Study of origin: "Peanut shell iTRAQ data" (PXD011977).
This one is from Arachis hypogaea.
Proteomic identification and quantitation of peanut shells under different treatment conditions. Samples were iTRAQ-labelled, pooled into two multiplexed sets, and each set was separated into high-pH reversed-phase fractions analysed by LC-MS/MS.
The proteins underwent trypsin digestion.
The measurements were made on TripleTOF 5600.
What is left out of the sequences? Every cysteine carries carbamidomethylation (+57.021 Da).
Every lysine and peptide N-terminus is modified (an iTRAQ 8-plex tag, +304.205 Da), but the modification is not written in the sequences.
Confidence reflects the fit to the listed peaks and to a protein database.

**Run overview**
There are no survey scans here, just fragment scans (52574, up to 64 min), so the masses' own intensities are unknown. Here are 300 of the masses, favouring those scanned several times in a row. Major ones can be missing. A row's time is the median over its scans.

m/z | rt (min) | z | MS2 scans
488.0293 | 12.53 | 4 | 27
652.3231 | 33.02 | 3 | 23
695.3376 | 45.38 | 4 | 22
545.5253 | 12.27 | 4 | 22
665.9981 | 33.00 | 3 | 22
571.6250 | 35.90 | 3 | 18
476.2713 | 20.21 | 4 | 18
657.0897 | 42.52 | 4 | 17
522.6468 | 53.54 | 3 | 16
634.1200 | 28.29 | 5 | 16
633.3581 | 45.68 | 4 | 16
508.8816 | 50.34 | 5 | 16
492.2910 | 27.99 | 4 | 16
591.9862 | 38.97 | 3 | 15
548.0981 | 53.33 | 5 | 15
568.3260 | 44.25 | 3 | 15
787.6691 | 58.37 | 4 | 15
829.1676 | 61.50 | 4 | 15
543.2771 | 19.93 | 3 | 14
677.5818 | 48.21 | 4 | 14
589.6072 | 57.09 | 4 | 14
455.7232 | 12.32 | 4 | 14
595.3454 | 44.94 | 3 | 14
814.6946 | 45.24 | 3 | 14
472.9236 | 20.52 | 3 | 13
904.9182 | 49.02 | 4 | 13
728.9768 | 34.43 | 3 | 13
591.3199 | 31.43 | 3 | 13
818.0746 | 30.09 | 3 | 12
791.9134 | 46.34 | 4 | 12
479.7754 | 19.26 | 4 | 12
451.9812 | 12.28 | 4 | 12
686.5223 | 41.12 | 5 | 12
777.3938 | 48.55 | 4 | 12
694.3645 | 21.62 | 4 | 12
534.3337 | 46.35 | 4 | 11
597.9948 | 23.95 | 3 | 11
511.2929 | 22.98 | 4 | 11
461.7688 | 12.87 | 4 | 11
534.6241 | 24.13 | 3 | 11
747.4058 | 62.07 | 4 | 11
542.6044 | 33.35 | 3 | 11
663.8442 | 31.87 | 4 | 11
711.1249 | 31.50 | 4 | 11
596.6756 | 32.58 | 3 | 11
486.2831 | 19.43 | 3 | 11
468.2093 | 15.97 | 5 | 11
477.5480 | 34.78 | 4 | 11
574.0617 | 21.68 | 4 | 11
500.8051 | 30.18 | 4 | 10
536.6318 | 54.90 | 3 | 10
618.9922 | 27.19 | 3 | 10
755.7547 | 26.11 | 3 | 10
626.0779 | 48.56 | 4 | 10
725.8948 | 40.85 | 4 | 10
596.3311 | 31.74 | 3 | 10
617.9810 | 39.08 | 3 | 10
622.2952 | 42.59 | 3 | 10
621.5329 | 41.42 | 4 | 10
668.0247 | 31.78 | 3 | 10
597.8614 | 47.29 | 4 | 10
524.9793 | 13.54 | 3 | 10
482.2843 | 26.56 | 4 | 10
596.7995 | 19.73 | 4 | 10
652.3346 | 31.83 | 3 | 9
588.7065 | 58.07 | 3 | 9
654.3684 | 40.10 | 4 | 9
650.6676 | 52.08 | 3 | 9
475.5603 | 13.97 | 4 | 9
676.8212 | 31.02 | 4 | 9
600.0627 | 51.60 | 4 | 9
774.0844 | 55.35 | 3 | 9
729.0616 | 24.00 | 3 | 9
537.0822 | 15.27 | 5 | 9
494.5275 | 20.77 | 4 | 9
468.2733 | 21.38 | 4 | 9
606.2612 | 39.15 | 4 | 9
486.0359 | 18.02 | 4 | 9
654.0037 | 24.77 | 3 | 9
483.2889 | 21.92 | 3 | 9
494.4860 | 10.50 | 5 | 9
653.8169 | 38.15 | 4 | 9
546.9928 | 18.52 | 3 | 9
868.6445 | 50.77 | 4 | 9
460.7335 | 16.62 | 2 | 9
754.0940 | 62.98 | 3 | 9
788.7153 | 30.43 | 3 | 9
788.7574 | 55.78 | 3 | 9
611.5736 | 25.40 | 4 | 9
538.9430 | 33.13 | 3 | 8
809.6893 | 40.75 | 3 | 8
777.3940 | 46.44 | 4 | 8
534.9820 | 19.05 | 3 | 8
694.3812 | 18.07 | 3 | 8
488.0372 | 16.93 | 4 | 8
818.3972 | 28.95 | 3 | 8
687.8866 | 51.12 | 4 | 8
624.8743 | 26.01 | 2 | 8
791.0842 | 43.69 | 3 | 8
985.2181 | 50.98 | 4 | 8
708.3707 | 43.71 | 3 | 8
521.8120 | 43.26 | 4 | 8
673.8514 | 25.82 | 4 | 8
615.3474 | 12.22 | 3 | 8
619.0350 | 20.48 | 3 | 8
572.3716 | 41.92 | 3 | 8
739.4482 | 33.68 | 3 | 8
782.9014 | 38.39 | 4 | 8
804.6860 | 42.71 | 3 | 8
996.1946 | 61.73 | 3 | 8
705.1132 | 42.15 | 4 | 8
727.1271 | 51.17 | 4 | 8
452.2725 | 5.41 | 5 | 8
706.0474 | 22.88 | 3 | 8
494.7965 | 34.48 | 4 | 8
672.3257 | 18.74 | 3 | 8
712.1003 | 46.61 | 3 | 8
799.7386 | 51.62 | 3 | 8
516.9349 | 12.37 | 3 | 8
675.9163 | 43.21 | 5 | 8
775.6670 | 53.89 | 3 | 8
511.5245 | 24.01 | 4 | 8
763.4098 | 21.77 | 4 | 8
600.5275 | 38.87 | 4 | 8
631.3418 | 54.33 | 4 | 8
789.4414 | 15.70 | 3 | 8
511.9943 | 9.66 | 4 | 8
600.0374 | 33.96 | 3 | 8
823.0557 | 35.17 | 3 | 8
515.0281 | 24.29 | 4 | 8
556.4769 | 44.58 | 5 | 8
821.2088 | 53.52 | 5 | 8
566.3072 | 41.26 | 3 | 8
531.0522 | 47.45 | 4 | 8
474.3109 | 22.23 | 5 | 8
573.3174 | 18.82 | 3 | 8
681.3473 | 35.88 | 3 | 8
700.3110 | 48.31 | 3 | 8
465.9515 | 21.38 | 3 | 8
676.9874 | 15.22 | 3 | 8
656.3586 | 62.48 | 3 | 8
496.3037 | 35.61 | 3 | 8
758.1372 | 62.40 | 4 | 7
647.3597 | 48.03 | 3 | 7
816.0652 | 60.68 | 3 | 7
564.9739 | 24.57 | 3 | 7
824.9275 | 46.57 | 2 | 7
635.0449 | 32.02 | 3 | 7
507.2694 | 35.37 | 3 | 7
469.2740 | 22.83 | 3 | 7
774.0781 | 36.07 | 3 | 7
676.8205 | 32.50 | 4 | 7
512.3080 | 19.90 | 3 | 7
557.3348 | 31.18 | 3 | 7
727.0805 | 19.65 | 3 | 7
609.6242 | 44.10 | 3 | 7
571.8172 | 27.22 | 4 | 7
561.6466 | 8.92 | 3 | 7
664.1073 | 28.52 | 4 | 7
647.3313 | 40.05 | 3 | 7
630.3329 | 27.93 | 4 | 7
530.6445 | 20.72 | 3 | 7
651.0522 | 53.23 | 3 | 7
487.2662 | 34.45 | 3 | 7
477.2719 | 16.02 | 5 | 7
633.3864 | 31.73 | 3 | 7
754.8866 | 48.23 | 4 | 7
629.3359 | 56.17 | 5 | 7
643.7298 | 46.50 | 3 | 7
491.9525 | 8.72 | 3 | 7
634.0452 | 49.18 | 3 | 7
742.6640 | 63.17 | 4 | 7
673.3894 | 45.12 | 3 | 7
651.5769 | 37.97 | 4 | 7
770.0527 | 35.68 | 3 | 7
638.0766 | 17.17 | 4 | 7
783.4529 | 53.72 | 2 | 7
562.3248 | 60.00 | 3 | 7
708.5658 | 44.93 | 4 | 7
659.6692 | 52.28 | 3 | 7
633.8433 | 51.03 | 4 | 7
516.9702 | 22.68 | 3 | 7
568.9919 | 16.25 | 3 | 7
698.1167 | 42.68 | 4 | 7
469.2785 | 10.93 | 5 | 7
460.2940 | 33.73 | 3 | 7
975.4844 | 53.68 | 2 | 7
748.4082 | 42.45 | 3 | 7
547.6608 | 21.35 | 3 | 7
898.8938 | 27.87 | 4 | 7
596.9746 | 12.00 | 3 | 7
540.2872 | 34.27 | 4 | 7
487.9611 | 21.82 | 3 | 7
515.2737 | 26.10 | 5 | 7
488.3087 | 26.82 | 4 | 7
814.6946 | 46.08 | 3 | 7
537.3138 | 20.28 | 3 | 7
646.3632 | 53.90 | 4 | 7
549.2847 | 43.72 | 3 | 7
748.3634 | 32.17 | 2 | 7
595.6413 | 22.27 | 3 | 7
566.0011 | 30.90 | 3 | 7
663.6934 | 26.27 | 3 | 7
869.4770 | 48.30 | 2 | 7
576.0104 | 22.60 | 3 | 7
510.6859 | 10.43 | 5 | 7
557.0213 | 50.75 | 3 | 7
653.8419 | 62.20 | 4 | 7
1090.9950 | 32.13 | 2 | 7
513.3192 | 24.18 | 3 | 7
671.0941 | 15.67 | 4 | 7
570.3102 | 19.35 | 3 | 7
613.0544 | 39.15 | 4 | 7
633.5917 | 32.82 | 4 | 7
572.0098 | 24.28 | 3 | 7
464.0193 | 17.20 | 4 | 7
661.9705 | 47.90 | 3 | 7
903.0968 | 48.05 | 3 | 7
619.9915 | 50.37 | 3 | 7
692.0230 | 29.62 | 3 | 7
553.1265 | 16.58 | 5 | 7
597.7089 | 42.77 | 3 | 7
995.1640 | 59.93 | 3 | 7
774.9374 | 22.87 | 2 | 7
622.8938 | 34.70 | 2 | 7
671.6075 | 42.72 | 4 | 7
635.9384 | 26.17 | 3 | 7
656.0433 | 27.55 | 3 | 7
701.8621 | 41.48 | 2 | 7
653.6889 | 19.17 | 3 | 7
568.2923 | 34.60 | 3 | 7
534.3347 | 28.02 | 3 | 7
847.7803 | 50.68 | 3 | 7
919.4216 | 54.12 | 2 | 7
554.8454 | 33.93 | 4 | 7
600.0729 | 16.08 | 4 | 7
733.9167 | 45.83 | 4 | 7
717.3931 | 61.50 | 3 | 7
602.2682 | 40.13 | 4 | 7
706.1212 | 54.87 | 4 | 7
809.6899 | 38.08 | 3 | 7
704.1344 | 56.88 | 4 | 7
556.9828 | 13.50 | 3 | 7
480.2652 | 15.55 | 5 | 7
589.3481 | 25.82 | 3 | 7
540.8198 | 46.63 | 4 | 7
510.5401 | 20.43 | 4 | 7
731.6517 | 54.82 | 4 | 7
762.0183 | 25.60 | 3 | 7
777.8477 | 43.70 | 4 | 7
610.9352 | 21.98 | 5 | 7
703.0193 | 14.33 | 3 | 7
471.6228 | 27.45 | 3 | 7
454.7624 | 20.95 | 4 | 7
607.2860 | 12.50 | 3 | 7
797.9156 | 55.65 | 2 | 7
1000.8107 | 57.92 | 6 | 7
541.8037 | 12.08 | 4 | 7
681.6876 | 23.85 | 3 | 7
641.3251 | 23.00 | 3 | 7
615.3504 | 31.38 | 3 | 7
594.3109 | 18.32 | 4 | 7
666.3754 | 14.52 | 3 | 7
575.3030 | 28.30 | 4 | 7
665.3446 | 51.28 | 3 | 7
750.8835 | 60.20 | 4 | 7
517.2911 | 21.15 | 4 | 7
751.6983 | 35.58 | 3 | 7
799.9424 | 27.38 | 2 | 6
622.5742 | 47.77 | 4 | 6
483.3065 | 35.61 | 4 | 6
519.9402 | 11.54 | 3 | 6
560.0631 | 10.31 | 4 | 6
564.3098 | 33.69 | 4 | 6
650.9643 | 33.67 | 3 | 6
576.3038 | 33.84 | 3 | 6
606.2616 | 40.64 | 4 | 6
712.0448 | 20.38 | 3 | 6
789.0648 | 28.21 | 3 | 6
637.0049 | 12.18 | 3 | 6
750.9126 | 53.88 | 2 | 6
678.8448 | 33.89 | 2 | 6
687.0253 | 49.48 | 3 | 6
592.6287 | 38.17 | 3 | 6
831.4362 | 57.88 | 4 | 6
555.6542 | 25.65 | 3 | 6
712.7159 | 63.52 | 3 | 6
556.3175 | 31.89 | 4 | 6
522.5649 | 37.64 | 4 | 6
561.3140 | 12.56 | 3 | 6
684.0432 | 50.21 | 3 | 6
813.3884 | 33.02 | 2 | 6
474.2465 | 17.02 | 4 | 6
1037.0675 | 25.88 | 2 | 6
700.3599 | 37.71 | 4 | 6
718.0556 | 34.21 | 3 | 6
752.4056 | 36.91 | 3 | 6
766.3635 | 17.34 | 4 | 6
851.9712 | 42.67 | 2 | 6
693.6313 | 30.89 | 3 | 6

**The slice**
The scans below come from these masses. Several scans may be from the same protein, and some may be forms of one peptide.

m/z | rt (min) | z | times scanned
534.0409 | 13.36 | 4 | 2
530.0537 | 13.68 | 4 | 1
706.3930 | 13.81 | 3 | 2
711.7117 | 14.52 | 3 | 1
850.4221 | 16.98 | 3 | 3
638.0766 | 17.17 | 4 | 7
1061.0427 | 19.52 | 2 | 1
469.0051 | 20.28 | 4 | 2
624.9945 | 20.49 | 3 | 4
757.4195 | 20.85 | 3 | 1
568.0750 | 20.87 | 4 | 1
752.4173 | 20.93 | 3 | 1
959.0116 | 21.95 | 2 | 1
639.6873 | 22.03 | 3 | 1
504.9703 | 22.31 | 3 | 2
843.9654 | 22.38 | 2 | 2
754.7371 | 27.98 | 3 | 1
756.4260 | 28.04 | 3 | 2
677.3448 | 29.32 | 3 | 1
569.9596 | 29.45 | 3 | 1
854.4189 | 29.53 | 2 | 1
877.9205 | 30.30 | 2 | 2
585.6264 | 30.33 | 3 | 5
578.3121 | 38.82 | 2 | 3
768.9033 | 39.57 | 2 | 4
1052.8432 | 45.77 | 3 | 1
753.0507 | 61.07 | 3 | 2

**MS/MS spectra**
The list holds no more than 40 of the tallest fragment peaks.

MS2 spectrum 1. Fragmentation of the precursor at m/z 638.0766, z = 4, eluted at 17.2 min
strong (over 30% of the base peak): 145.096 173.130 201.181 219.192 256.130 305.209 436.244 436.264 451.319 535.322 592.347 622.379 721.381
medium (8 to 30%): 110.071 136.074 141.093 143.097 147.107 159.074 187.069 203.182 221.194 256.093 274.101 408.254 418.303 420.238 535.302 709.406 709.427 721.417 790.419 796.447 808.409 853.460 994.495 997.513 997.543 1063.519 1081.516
Peak annotations: {"y1": 451.319, "y3": 622.379, "y4": 709.406, "y5": 796.447, "y6": 853.460, "y8": 997.513, "b2": 535.322, "b3": 592.347, "b4": 721.381, "b5": 808.409, "b7": 994.495, "b8": 1081.516, "b5-H2O": 790.419, "b8-H2O": 1063.519, "a1": 408.254, "GES-H2O internal": 256.093, "GES internal": 274.101, "cleaved tag": 305.209}
Best match: MVGESADSVTATVGSGSSGNK
Conf.: very strong, 99%
Source protein: Clp R domain-containing protein (Ahy_A08g041178, A0A445C1V2)

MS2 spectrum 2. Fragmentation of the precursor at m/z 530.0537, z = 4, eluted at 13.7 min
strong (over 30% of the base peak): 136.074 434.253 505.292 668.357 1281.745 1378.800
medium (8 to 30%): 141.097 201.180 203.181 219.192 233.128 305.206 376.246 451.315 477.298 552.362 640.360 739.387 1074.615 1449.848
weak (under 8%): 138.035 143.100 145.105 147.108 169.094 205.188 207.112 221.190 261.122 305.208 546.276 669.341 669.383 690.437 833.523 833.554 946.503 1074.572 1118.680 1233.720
Peak annotations: {"y1": 451.315, "y2": 552.362, "y5": 833.554, "y7": 1118.680, "y8": 1281.745, "y9": 1378.800, "y10": 1449.848, "b1": 434.253, "b2": 505.292, "b3": 668.357, "b4": 739.387, "a2": 477.298, "a3": 640.360, "PY-CO internal": 233.128, "PY internal": 261.122, "Imm-Y": 136.074}
Best match: EAYAPYERPALTK
Conf.: very strong, 99%
Source protein: monodehydroascorbate reductase (NADH) (Ahy_B03g064228, A0A444ZZ66)

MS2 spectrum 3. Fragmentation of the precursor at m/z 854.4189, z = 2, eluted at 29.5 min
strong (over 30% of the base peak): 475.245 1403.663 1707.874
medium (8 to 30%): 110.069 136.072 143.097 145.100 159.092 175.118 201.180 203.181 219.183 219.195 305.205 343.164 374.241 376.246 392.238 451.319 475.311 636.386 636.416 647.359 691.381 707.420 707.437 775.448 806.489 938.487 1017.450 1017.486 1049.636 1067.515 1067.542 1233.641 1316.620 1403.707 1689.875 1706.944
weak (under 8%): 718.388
Peak annotations: {"y1": 175.118, "y4": 475.245, "y9": 1017.486, "y12": 1316.620, "b1": 392.238, "b4": 691.381, "b9": 1233.641, "Imm-W": 159.092}
Best match: SALDELANDGGWR
Conf.: strong, 90%
Source protein: Protein kinase domain-containing protein (Ahy_A06g030454, A0A445CW92)

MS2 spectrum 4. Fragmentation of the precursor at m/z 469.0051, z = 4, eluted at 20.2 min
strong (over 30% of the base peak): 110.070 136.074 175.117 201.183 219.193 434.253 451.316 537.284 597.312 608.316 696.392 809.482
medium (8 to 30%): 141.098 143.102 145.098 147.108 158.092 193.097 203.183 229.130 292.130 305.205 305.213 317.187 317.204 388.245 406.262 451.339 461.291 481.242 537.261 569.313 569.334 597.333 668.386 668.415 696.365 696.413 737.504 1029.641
Peak annotations: {"y1": 175.117, "y3": 317.187, "y5": 537.284, "y6": 608.316, "b1": 434.253, "b2": 597.312, "b3": 696.392, "b4": 809.482, "y1-NH3": 158.092, "y2-NH3": 229.130, "a1": 406.262, "a2": 569.334, "a3": 668.386, "AGY internal": 292.130, "Imm-Y": 136.074, "cleaved tag": 305.213}
Best match: EYVIVGGGNAAGYAAR with an M+1 precursor
Conf.: strong, 95%
Source protein: monodehydroascorbate reductase (NADH) (Ahy_B03g064228, A0A444ZZ66)

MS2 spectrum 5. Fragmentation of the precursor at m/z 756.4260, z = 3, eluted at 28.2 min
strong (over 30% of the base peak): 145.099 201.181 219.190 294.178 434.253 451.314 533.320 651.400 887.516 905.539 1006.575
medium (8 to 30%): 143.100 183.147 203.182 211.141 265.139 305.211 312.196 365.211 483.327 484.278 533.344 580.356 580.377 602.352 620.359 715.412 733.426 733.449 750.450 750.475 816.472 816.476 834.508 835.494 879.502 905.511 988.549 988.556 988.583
Peak annotations: {"y1": 451.314, "y2": 580.356, "y3": 651.400, "y4": 750.475, "y5": 879.502, "b1": 434.253, "b2": 533.320, "b3": 620.359, "b4": 733.449, "b6": 905.511, "b7": 1006.575, "b3-H2O": 602.352, "b4-H2O": 715.412, "b5-H2O": 816.476, "b6-H2O": 887.516, "b7-H2O": 988.556, "PL-CO internal": 183.147, "PL internal": 211.141, "cleaved tag": 305.211}
Best match: EVSLTATPLTAEVAEK
Conf.: very strong, 99%
Source protein: Enoyl-CoA hydratase (Ahy_A01g001081, A0A445AWI9)

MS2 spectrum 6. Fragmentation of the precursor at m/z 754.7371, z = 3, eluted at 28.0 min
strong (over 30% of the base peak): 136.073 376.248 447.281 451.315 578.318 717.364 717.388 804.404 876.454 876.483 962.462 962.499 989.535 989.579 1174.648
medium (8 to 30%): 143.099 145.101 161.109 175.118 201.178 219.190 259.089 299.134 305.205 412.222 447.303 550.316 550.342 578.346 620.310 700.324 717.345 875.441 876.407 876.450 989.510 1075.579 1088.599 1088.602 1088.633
Peak annotations: {"y1": 175.118, "y6": 620.310, "y7": 717.364, "y8": 804.404, "y9": 875.441, "y10": 962.462, "b1": 376.248, "b2": 447.281, "b3": 578.318, "b7": 876.454, "b8": 989.535, "b9": 1088.602, "PSGG internal": 299.134, "Imm-Y": 136.073, "y9+i": 876.450}
Best match: AAMPSGGLVVISASPGGPAYR
Conf.: very strong, 99%
Source protein: C-terminal processing peptidase (Ahy_B09g098322, A0A444XR21)

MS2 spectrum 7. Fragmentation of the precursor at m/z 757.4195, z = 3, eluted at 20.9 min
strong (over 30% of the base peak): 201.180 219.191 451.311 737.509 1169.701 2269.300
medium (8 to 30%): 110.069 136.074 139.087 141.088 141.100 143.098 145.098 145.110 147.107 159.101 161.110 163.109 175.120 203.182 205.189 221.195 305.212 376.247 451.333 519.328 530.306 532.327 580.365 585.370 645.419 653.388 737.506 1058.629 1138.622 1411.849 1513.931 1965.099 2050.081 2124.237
Peak annotations: {"y1": 451.311, "y2": 580.365, "b1": 737.509, "b5": 1169.701, "b5(2+)": 585.370, "b7": 1411.849, "b4-NH3(2+)": 519.328, "Imm-Y": 136.074, "cleaved tag": 305.212}
Best match: KIGFDLEYDEK with an M+1 precursor
Conf.: very strong, 99%
Source protein: a variant or close relative of Clp R domain-containing protein (Ahy_A08g041178, A0A445C1V2)

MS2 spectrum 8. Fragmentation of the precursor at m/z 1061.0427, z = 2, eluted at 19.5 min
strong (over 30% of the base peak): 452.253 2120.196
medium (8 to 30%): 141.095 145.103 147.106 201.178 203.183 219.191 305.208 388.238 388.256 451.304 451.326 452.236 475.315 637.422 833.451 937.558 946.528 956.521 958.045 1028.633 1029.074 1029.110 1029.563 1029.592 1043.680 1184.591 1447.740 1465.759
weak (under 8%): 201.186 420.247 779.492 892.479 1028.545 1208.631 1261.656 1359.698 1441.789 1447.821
Peak annotations: {"y1": 451.326, "y4": 779.492, "y6": 937.558, "b1": 452.253, "b5": 892.479, "b7": 1184.591, "precursor-CH4SO(2+)": 1029.074}
Best match: M[Oxidation]PTLEEYGTNLTK
Conf.: strong, 90%
Source protein: Clp R domain-containing protein (Ahy_A08g041178, A0A445C1V2)

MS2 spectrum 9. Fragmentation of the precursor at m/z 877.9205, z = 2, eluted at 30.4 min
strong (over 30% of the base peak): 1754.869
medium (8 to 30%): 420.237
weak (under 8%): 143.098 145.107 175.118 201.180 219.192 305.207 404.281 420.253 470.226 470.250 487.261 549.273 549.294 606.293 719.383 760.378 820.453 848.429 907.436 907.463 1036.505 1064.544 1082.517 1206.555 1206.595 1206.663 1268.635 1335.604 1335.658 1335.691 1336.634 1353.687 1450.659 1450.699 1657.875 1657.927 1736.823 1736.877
Peak annotations: {"y1": 175.118, "y4": 487.261, "y6": 760.378, "y7": 907.436, "y8": 1036.505, "y10": 1206.595, "y11": 1335.658, "b1": 420.237, "b2": 549.273, "b3": 606.293, "b4": 719.383, "b5": 848.429, "b7": 1082.517, "b8": 1268.635, "precursor": 1754.869}
Best match: DEGLEFSWPTNR
Conf.: very strong, 99%
Source protein: Mevalonate kinase (Ahy_A06g030332, A0A445CW20)

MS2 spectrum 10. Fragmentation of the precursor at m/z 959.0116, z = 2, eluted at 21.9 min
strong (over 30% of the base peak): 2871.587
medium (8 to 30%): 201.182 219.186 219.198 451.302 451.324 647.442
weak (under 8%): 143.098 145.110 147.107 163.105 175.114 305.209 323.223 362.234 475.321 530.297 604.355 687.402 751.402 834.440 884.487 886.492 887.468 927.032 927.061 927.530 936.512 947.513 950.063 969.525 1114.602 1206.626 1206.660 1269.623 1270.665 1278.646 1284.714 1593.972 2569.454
Peak annotations: {"y1": 451.324, "y3": 647.442, "b1": 362.234, "b2": 475.321, "b3": 604.355, "b4": 751.402, "b4-CH4SO": 687.402}
Best match: GIEM[Oxidation]LYQDPVK
Conf.: very strong, 99%
Source protein: monodehydroascorbate reductase (NADH) (Ahy_B03g064228, A0A444ZZ66)

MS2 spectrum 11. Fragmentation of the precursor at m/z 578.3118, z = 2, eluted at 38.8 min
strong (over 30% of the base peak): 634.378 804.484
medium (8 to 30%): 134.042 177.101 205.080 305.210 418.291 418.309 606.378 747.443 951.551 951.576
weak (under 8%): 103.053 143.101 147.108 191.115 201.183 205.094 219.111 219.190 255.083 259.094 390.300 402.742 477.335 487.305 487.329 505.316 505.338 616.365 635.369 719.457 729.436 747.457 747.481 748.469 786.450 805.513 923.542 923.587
Peak annotations: {"y1": 134.042, "y2": 205.080, "b1": 418.291, "b2": 505.338, "b3": 634.378, "b4": 747.457, "b5": 804.484, "b6": 951.551, "b3-H2O": 616.365, "b4-H2O": 729.436, "a1": 390.300, "a2": 477.335, "a3": 606.378}
Best match: LSELGFAD
Conf.: very strong, 99%
Source protein: L-ascorbate peroxidase (APX, A1Z1T1)

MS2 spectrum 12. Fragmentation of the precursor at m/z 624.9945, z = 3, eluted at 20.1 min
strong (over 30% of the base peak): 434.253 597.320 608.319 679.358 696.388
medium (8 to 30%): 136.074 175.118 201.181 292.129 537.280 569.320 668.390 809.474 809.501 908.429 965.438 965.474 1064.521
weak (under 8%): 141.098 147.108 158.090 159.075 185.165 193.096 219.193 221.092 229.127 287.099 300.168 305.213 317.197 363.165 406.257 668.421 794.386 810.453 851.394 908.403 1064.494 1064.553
Peak annotations: {"y1": 175.118, "y3": 317.197, "y5": 537.280, "y6": 608.319, "y7": 679.358, "y8": 794.386, "y9": 851.394, "y10": 908.429, "y11": 965.438, "y12": 1064.521, "b1": 434.253, "b2": 597.320, "b3": 696.388, "b4": 809.474, "y1-NH3": 158.090, "y2-NH3": 229.127, "y3-NH3": 300.168, "a1": 406.257, "a2": 569.320, "a3": 668.390, "GY-CO internal": 193.096, "GY internal": 221.092, "GGGN[Deamidated] internal": 287.099, "AGY internal": 292.129, "AAGY internal": 363.165, "Imm-Y": 136.074, "cleaved tag": 305.213}
Best match: EYVIVGGGN[Deamidated]AAGYAAR
Conf.: very strong, 99%
Source protein: monodehydroascorbate reductase (NADH) (Ahy_B03g064228, A0A444ZZ66)

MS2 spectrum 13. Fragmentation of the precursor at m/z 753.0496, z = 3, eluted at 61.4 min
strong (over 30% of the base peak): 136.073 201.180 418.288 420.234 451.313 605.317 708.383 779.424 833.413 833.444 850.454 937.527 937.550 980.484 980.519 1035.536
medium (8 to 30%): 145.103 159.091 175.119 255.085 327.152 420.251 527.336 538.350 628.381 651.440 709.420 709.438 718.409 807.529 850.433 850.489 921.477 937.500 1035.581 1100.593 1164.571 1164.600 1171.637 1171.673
Peak annotations: {"y1": 175.119, "y5": 708.383, "y6": 779.424, "y7": 850.454, "y8": 921.477, "y9": 1035.536, "y10": 1164.571, "b1": 420.234, "b3": 605.317, "b4": 718.409, "b5": 833.444, "b6": 980.484, "Imm-W": 159.091}
Best match: DQGIDFIENAAASFLWR
Conf.: very strong, 99%
Source protein: N-acetyltransferase domain-containing protein (Ahy_A05g024952, A0A445D7U6)

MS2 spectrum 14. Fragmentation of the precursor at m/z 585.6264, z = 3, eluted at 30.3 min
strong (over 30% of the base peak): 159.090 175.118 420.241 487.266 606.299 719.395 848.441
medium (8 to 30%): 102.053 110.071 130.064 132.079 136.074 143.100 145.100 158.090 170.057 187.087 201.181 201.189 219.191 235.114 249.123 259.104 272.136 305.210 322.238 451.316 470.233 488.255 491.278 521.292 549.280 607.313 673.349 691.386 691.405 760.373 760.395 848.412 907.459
The same neutral mass as scan 9, at another charge and at about the same time. Recurring here: that scan's b1, b2, b3, b4, b5, y1, y4 and y6.
Peak annotations: {"y1": 175.118, "y4": 487.266, "y5": 673.349, "y6": 760.373, "y7": 907.459, "b1": 420.241, "b2": 549.280, "b3": 606.299, "b4": 719.395, "b5": 848.441, "y1-NH3": 158.090, "y2-NH3": 272.136, "y4-NH3": 470.233, "a2": 521.292, "Imm-W": 159.090}
Best match: DEGLEFSWPTNR
Conf.: very strong, 99%
Source protein: Mevalonate kinase (Ahy_A06g030332, A0A445CW20)

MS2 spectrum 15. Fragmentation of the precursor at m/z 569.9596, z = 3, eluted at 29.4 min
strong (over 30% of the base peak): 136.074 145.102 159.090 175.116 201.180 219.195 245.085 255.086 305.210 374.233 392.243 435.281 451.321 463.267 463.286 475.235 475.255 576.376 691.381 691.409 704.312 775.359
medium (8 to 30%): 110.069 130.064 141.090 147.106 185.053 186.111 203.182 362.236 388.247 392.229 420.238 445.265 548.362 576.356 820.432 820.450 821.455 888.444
The same neutral mass as scan 3, at another charge and at about the same time. Shared peaks include scan 3's b1, b4, y1 and y4.
Peak annotations: {"y1": 175.116, "y4": 475.235, "y6": 704.312, "y7": 775.359, "y8": 888.444, "b1": 392.243, "b2": 463.286, "b3": 576.356, "b4": 691.381, "b5": 820.432, "b2-H2O": 445.265, "a2": 435.281, "a3": 548.362, "Imm-W": 159.090, "cleaved tag": 305.210}
Best match: SALDELANDGGWR
Conf.: very strong, 99%
Source protein: Protein kinase domain-containing protein (Ahy_A06g030454, A0A445CW92)

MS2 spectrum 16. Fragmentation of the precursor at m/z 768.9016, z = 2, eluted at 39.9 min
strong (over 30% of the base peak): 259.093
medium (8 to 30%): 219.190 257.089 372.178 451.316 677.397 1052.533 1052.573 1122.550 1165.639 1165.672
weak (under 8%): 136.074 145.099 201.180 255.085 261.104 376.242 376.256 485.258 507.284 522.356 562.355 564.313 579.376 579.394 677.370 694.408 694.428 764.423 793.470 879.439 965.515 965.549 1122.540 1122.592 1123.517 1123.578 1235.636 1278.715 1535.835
Peak annotations: {"b1": 376.256, "b2": 507.284, "b3": 564.313, "b4": 677.397, "b5": 764.423, "b6": 879.439, "b8": 1122.540, "b9": 1235.636}
Best match: AMGLSDQDIVAL
Conf.: strong, 90%
Source protein: L-ascorbate peroxidase (APX, A1Z1T1)

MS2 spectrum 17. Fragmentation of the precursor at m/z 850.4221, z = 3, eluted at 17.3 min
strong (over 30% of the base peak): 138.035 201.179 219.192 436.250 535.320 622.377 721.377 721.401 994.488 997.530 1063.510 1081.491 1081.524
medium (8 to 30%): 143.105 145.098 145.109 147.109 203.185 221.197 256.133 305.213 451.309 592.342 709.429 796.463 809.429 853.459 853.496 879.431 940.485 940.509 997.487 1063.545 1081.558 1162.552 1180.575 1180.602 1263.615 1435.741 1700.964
Same neutral mass as scan 1, at another charge and at about the same time. Shared peaks include that scan's b3, b4, b7, b8, y1, y3, y6 and y8.
Peak annotations: {"y1": 451.309, "y3": 622.377, "y6": 853.459, "y7": 940.509, "y8": 997.530, "b1": 436.250, "b2": 535.320, "b3": 592.342, "b4": 721.377, "b7": 994.488, "b8": 1081.524, "b9": 1180.575, "y10-NH3": 1180.602, "b8-H2O": 1063.510, "b9-H2O": 1162.552, "b10-H2O": 1263.615, "cleaved tag": 305.213}
Best match: MVGESADSVTATVGSGSSGNK
Conf.: very strong, 99%
Source protein: Clp R domain-containing protein (Ahy_A08g041178, A0A445C1V2)

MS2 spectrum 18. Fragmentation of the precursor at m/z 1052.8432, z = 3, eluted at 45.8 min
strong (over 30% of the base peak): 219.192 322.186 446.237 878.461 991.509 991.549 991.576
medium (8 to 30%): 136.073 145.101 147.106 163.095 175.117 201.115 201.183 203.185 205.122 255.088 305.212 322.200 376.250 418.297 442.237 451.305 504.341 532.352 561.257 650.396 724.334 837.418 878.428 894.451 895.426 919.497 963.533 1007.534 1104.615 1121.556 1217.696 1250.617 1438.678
Peak annotations: {"y1": 175.117, "y4": 446.237, "y5": 561.257, "y6": 724.334, "y7": 837.418, "y9": 1007.534, "y10": 1121.556, "y11": 1250.617, "y13": 1438.678, "b1": 376.250, "b7": 878.461, "b8": 991.549, "b9": 1104.615, "b10": 1217.696, "a3": 504.341, "Imm-Y": 136.073, "cleaved tag": 305.212}
Best match: AGVSSGDIILGIDDTSTENLGLYDAAER
Conf.: very strong, 99%
Source protein: C-terminal processing peptidase (Ahy_B09g098322, A0A444XR21)

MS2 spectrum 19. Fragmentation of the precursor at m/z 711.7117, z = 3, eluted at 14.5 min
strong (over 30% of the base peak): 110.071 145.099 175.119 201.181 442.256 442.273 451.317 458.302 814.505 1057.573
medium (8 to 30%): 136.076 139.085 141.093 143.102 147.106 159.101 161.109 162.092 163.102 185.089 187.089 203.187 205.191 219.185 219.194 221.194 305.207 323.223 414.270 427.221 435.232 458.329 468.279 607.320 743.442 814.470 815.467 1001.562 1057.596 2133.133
Peak annotations: {"y1": 175.119, "y4": 458.302, "y7": 743.442, "y8": 814.470, "y11": 1057.573, "b1": 442.273, "a1": 414.270, "precursor": 2133.133, "PSEL internal": 427.221, "Imm-H": 110.071}
Best match: HPSELAHGAN[Deamidated]AGLDIAVR
Conf.: moderate, 70%
Source protein: L-ascorbate peroxidase (APX, A1Z1T1), if the peptide is right

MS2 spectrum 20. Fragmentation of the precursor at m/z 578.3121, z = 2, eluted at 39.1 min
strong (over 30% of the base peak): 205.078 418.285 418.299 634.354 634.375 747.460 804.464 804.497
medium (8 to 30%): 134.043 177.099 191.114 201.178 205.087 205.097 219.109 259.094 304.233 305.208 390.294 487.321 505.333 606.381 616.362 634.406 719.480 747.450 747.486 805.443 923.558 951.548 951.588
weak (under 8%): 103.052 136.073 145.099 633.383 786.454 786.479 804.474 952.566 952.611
The same precursor as scan 11 and at about the same time. Recurring here: scan 11's b1, b2, b3, b4, b5, b6, y1 and y2.
Peak annotations: {"y1": 134.043, "y2": 205.078, "b1": 418.299, "b2": 505.333, "b3": 634.375, "b4": 747.460, "b5": 804.474, "b6": 951.548, "b2-H2O": 487.321, "b3-H2O": 616.362, "b5-H2O": 786.454, "a1": 390.294, "a3": 606.381, "a6": 923.558, "GF internal": 205.097}
Best match: LSELGFAD
Conf.: very strong, 99%
Source protein: L-ascorbate peroxidase (APX, A1Z1T1)

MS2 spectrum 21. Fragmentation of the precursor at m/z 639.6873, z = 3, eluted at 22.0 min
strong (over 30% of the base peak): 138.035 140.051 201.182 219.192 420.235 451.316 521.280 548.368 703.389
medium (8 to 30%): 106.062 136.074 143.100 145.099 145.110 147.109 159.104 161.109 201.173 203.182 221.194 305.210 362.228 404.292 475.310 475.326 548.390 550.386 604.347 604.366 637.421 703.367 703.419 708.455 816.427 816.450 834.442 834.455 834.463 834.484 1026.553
The same neutral mass as scan 10, in a different charge state and at about the same time. Recurring here: that scan's b1, b2, b3 and y1.
Peak annotations: {"y1": 451.316, "y2": 550.386, "b1": 362.228, "b2": 475.310, "b3": 604.366, "Imm-Y": 136.074, "cleaved tag": 305.210}
Best match: GIEM[Oxidation]LYQDPVK
Conf.: very strong, 98%
Source protein: monodehydroascorbate reductase (NADH) (Ahy_B03g064228, A0A444ZZ66)

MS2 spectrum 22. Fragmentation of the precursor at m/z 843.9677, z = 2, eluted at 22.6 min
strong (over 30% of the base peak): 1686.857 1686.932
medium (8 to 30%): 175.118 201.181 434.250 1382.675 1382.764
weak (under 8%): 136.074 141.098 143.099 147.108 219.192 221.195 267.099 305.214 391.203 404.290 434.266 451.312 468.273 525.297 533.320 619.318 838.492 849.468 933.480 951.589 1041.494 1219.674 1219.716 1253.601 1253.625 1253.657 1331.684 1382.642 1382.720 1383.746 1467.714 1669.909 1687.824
Peak annotations: {"y1": 175.118, "y13": 1219.674, "b1": 468.273, "b2": 525.297, "b5": 838.492, "b6": 951.589, "precursor": 1686.932, "Imm-Y": 136.074, "cleaved tag": 305.214}
Best match: YGSLIIATGSSASR
Conf.: strong, 90%
Source protein: monodehydroascorbate reductase (NADH) (Ahy_B03g064228, A0A444ZZ66)

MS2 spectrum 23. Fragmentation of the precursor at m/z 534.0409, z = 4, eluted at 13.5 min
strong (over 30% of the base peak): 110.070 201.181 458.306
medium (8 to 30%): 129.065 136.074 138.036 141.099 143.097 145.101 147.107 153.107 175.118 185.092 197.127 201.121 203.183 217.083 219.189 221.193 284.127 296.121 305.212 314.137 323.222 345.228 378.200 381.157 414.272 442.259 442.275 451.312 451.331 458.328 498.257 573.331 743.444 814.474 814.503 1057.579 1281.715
Peak annotations: {"y1": 175.118, "y3": 345.228, "y4": 458.306, "y5": 573.331, "y7": 743.444, "y8": 814.474, "b1": 442.275, "b4(2+)": 378.200, "a1": 414.272, "PSELA internal": 498.257, "Imm-H": 110.070, "cleaved tag": 305.212}
Best match: HPSELAHGANAGLDIAVR with an M+1 precursor
Conf.: moderate, 80%
Other possibilities: HPSELAHGAN[Deamidated]AGLDIAVR, very weak, 10%
Either deamidation, or the instrument picked a heavier isotope.
Source protein: L-ascorbate peroxidase (APX, A1Z1T1)

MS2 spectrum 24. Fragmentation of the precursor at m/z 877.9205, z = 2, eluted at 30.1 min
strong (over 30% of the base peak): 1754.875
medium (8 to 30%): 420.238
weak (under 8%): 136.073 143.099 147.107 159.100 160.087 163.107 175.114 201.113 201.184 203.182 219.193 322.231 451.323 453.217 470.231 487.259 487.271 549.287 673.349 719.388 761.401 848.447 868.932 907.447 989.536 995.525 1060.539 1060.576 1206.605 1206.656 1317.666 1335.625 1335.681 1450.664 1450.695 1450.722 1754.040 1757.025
The same precursor as scan 9 and at about the same time. Recurring here: scan 9's b1, b2, b4, b5, y4, y7 and y10.
Peak annotations: {"y4": 487.259, "y5": 673.349, "y7": 907.447, "y10": 1206.605, "y11": 1335.625, "b1": 420.238, "b2": 549.287, "b4": 719.388, "b5": 848.447, "y4-NH3": 470.231, "precursor-H2O(2+)": 868.932, "precursor": 1754.875}
Best match: DEGLEFSWPTNR
Conf.: very strong, 99%
Source protein: Mevalonate kinase (Ahy_A06g030332, A0A445CW20)

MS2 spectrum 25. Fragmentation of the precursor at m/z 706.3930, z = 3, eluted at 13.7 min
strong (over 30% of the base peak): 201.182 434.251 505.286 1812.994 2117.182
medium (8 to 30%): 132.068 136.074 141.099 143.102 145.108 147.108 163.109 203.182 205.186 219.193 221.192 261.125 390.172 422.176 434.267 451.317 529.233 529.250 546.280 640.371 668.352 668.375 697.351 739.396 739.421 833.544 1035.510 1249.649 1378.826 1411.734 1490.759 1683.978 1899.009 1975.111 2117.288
The same neutral mass as scan 2, at another charge and at about the same time. Recurring here: scan 2's b1, b2, b3, b4, y1, y5 and y9.
Peak annotations: {"y1": 451.317, "y5": 833.544, "y9": 1378.826, "b1": 434.251, "b2": 505.286, "b3": 668.352, "b4": 739.396, "a3": 640.371, "precursor": 2117.182, "Imm-Y": 136.074}
Best match: EAYAPYERPALTK
Conf.: very strong, 99%
Source protein: monodehydroascorbate reductase (NADH) (Ahy_B03g064228, A0A444ZZ66)

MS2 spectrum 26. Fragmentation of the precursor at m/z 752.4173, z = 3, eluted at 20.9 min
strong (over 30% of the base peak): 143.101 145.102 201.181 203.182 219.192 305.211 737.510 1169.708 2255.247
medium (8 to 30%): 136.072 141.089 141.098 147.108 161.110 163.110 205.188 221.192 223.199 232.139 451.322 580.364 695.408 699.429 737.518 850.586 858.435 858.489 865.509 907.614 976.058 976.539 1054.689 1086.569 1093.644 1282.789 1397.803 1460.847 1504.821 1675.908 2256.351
Peak annotations: {"y1": 451.322, "y2": 580.364, "y4": 858.435, "y6": 1086.569, "b1": 737.510, "b2": 850.586, "b3": 907.614, "b4": 1054.689, "b5": 1169.708, "b6": 1282.789, "b7": 1397.803, "b7(2+)": 699.429, "b9": 1675.908, "precursor": 2255.247, "cleaved tag": 305.211}
Best match: KIGFDLDYDEK
Conf.: very strong, 99%
Source protein: Clp R domain-containing protein (Ahy_A08g041178, A0A445C1V2)

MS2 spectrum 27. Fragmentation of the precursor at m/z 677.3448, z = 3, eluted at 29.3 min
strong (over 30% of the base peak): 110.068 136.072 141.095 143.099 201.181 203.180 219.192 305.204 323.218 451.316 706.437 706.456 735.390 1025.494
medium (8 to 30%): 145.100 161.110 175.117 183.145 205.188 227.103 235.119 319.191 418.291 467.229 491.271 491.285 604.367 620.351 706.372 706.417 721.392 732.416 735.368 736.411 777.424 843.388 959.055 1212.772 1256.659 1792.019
Peak annotations: {"y1": 175.117, "y3": 467.229, "y9": 1025.494, "b2": 491.271, "b3": 604.367, "b4": 732.416}
Best match: GELQCIGATTLDEYR
Conf.: strong, 90%
Source protein: Clp R domain-containing protein (Ahy_A08g041178, A0A445C1V2)

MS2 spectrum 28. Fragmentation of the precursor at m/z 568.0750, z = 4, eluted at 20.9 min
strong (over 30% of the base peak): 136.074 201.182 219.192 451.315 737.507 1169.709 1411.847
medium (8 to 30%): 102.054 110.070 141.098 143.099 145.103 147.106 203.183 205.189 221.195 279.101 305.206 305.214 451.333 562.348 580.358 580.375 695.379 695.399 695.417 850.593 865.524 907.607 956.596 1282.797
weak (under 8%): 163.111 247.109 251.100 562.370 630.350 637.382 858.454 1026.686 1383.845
Peak annotations: {"y1": 451.315, "y2": 580.358, "y3": 695.379, "y4": 858.454, "b1": 737.507, "b2": 850.593, "b3": 907.607, "b5": 1169.709, "b6": 1282.797, "b7": 1411.847, "y2-H2O": 562.348, "a7": 1383.845, "Imm-E": 102.054, "Imm-Y": 136.074, "cleaved tag": 305.214}
Best match: KIGFDLEYDEK
Conf.: very strong, 99%
Source protein: a variant or close relative of Clp R domain-containing protein (Ahy_A08g041178, A0A445C1V2)

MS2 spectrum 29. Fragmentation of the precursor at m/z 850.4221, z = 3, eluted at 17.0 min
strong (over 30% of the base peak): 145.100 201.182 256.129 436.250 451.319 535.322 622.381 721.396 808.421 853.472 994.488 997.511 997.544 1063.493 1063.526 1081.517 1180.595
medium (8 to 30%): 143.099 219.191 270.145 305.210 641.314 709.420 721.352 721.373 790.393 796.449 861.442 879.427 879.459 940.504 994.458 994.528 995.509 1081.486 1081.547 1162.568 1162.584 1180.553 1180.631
Same precursor as scan 17 and at about the same time. Shared peaks include that scan's b7, b8, b9, y1, y3, y6, y7 and y8.
Peak annotations: {"y1": 451.319, "y3": 622.381, "y4": 709.420, "y5": 796.449, "y6": 853.472, "y7": 940.504, "y8": 997.511, "b1": 436.250, "b2": 535.322, "b4": 721.396, "b5": 808.421, "b6": 879.459, "b7": 994.488, "b8": 1081.517, "b9": 1180.595, "b6-H2O": 861.442, "b8-H2O": 1063.493, "b9-H2O": 1162.568}
Best match: MVGESADSVTATVGSGSSGNK
Conf.: very strong, 99%
Source protein: Clp R domain-containing protein (Ahy_A08g041178, A0A445C1V2)

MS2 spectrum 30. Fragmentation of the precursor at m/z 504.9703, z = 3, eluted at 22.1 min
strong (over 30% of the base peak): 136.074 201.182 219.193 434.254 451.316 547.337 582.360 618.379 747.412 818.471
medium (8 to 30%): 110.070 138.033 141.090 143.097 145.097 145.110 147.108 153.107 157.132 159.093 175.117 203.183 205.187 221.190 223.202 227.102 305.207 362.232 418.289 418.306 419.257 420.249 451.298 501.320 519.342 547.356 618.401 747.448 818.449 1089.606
Peak annotations: {"y1": 451.316, "y2": 582.360, "b1": 434.254, "b2": 547.337, "b3": 618.379, "b4": 747.412, "b5": 818.449, "a2": 519.342}
Best match: EIAEAIMK
Conf.: very strong, 98%
Source protein: Enoyl-CoA hydratase (Ahy_A01g001081, A0A445AWI9)

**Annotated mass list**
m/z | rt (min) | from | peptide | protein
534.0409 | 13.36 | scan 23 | HPSELAHGANAGLDIAVR with an M+1 precursor (uncertain) | APX
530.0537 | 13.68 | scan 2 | EAYAPYERPALTK | monodehydroascorbate reductase (NADH) (A0A444ZZ66)
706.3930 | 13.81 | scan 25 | EAYAPYERPALTK | monodehydroascorbate reductase (NADH) (A0A444ZZ66)
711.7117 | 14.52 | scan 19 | HPSELAHGAN[Deamidated]AGLDIAVR (uncertain) | APX, if the peptide is right
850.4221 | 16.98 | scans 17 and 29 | MVGESADSVTATVGSGSSGNK | Clp R domain-containing protein (A0A445C1V2)
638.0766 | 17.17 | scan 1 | MVGESADSVTATVGSGSSGNK | Clp R domain-containing protein (A0A445C1V2)
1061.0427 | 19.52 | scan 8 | M[Oxidation]PTLEEYGTNLTK | Clp R domain-containing protein (A0A445C1V2)
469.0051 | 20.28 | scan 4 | EYVIVGGGNAAGYAAR with an M+1 precursor | monodehydroascorbate reductase (NADH) (A0A444ZZ66)
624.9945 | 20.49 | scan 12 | EYVIVGGGN[Deamidated]AAGYAAR | monodehydroascorbate reductase (NADH) (A0A444ZZ66)
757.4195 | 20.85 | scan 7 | KIGFDLEYDEK with an M+1 precursor | a variant or close relative of Clp R domain-containing protein (A0A445C1V2)
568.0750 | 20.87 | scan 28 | KIGFDLEYDEK | a variant or close relative of Clp R domain-containing protein (A0A445C1V2)
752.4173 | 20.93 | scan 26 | KIGFDLDYDEK | Clp R domain-containing protein (A0A445C1V2)
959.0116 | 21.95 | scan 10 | GIEM[Oxidation]LYQDPVK | monodehydroascorbate reductase (NADH) (A0A444ZZ66)
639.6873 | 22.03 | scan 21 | GIEM[Oxidation]LYQDPVK | monodehydroascorbate reductase (NADH) (A0A444ZZ66)
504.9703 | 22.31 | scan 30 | EIAEAIMK | Enoyl-CoA hydratase (A0A445AWI9)
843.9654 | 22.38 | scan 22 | YGSLIIATGSSASR | monodehydroascorbate reductase (NADH) (A0A444ZZ66)
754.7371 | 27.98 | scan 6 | AAMPSGGLVVISASPGGPAYR | C-terminal processing peptidase (A0A444XR21)
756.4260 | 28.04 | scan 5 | EVSLTATPLTAEVAEK | Enoyl-CoA hydratase (A0A445AWI9)
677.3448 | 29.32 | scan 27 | GELQCIGATTLDEYR | Clp R domain-containing protein (A0A445C1V2)
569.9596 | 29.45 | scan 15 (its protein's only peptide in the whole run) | SALDELANDGGWR | Protein kinase domain-containing protein (A0A445CW92) (rests on one peptide)
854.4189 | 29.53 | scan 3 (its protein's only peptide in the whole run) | SALDELANDGGWR | Protein kinase domain-containing protein (A0A445CW92) (rests on one peptide)
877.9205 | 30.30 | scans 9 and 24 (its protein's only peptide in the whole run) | DEGLEFSWPTNR | Mevalonate kinase (A0A445CW20) (rests on one peptide)
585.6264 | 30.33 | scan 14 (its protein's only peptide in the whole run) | DEGLEFSWPTNR | Mevalonate kinase (A0A445CW20) (rests on one peptide)
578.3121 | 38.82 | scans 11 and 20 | LSELGFAD | APX
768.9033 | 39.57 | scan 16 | AMGLSDQDIVAL | APX
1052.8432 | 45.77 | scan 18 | AGVSSGDIILGIDDTSTENLGLYDAAER | C-terminal processing peptidase (A0A444XR21)
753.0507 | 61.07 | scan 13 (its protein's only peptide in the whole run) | DQGIDFIENAAASFLWR | N-acetyltransferase domain-containing protein (A0A445D7U6) (rests on one peptide)

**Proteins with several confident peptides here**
- Scans 1, 7, 8, 17, 26, 27, 28 and 29: 5 peptides of Clp R domain-containing protein (Ahy_A08g041178, A0A445C1V2) or of its close relatives.
- Scans 2, 4, 10, 12, 21, 22 and 25: 4 peptides of monodehydroascorbate reductase (NADH) (Ahy_B03g064228, A0A444ZZ66). These scans cover residues 62-77, 95-107, 143-153 and 172-185 of its 497 residues.
- Scans 5 and 30: 2 peptides of Enoyl-CoA hydratase (Ahy_A01g001081, A0A445AWI9). These scans cover residues 161-176 and 195-202 of its 262 residues.
- Scans 6 and 18: 2 peptides of C-terminal processing peptidase (Ahy_B09g098322, A0A444XR21). These scans cover residues 237-285 of its 530 residues.
- Scans 11, 16, 20 and 23: 3 peptides of L-ascorbate peroxidase (APX, A1Z1T1). These scans cover residues 62-79, 148-159 and 242-249 of its 250 residues. Scan 19 may belong here too.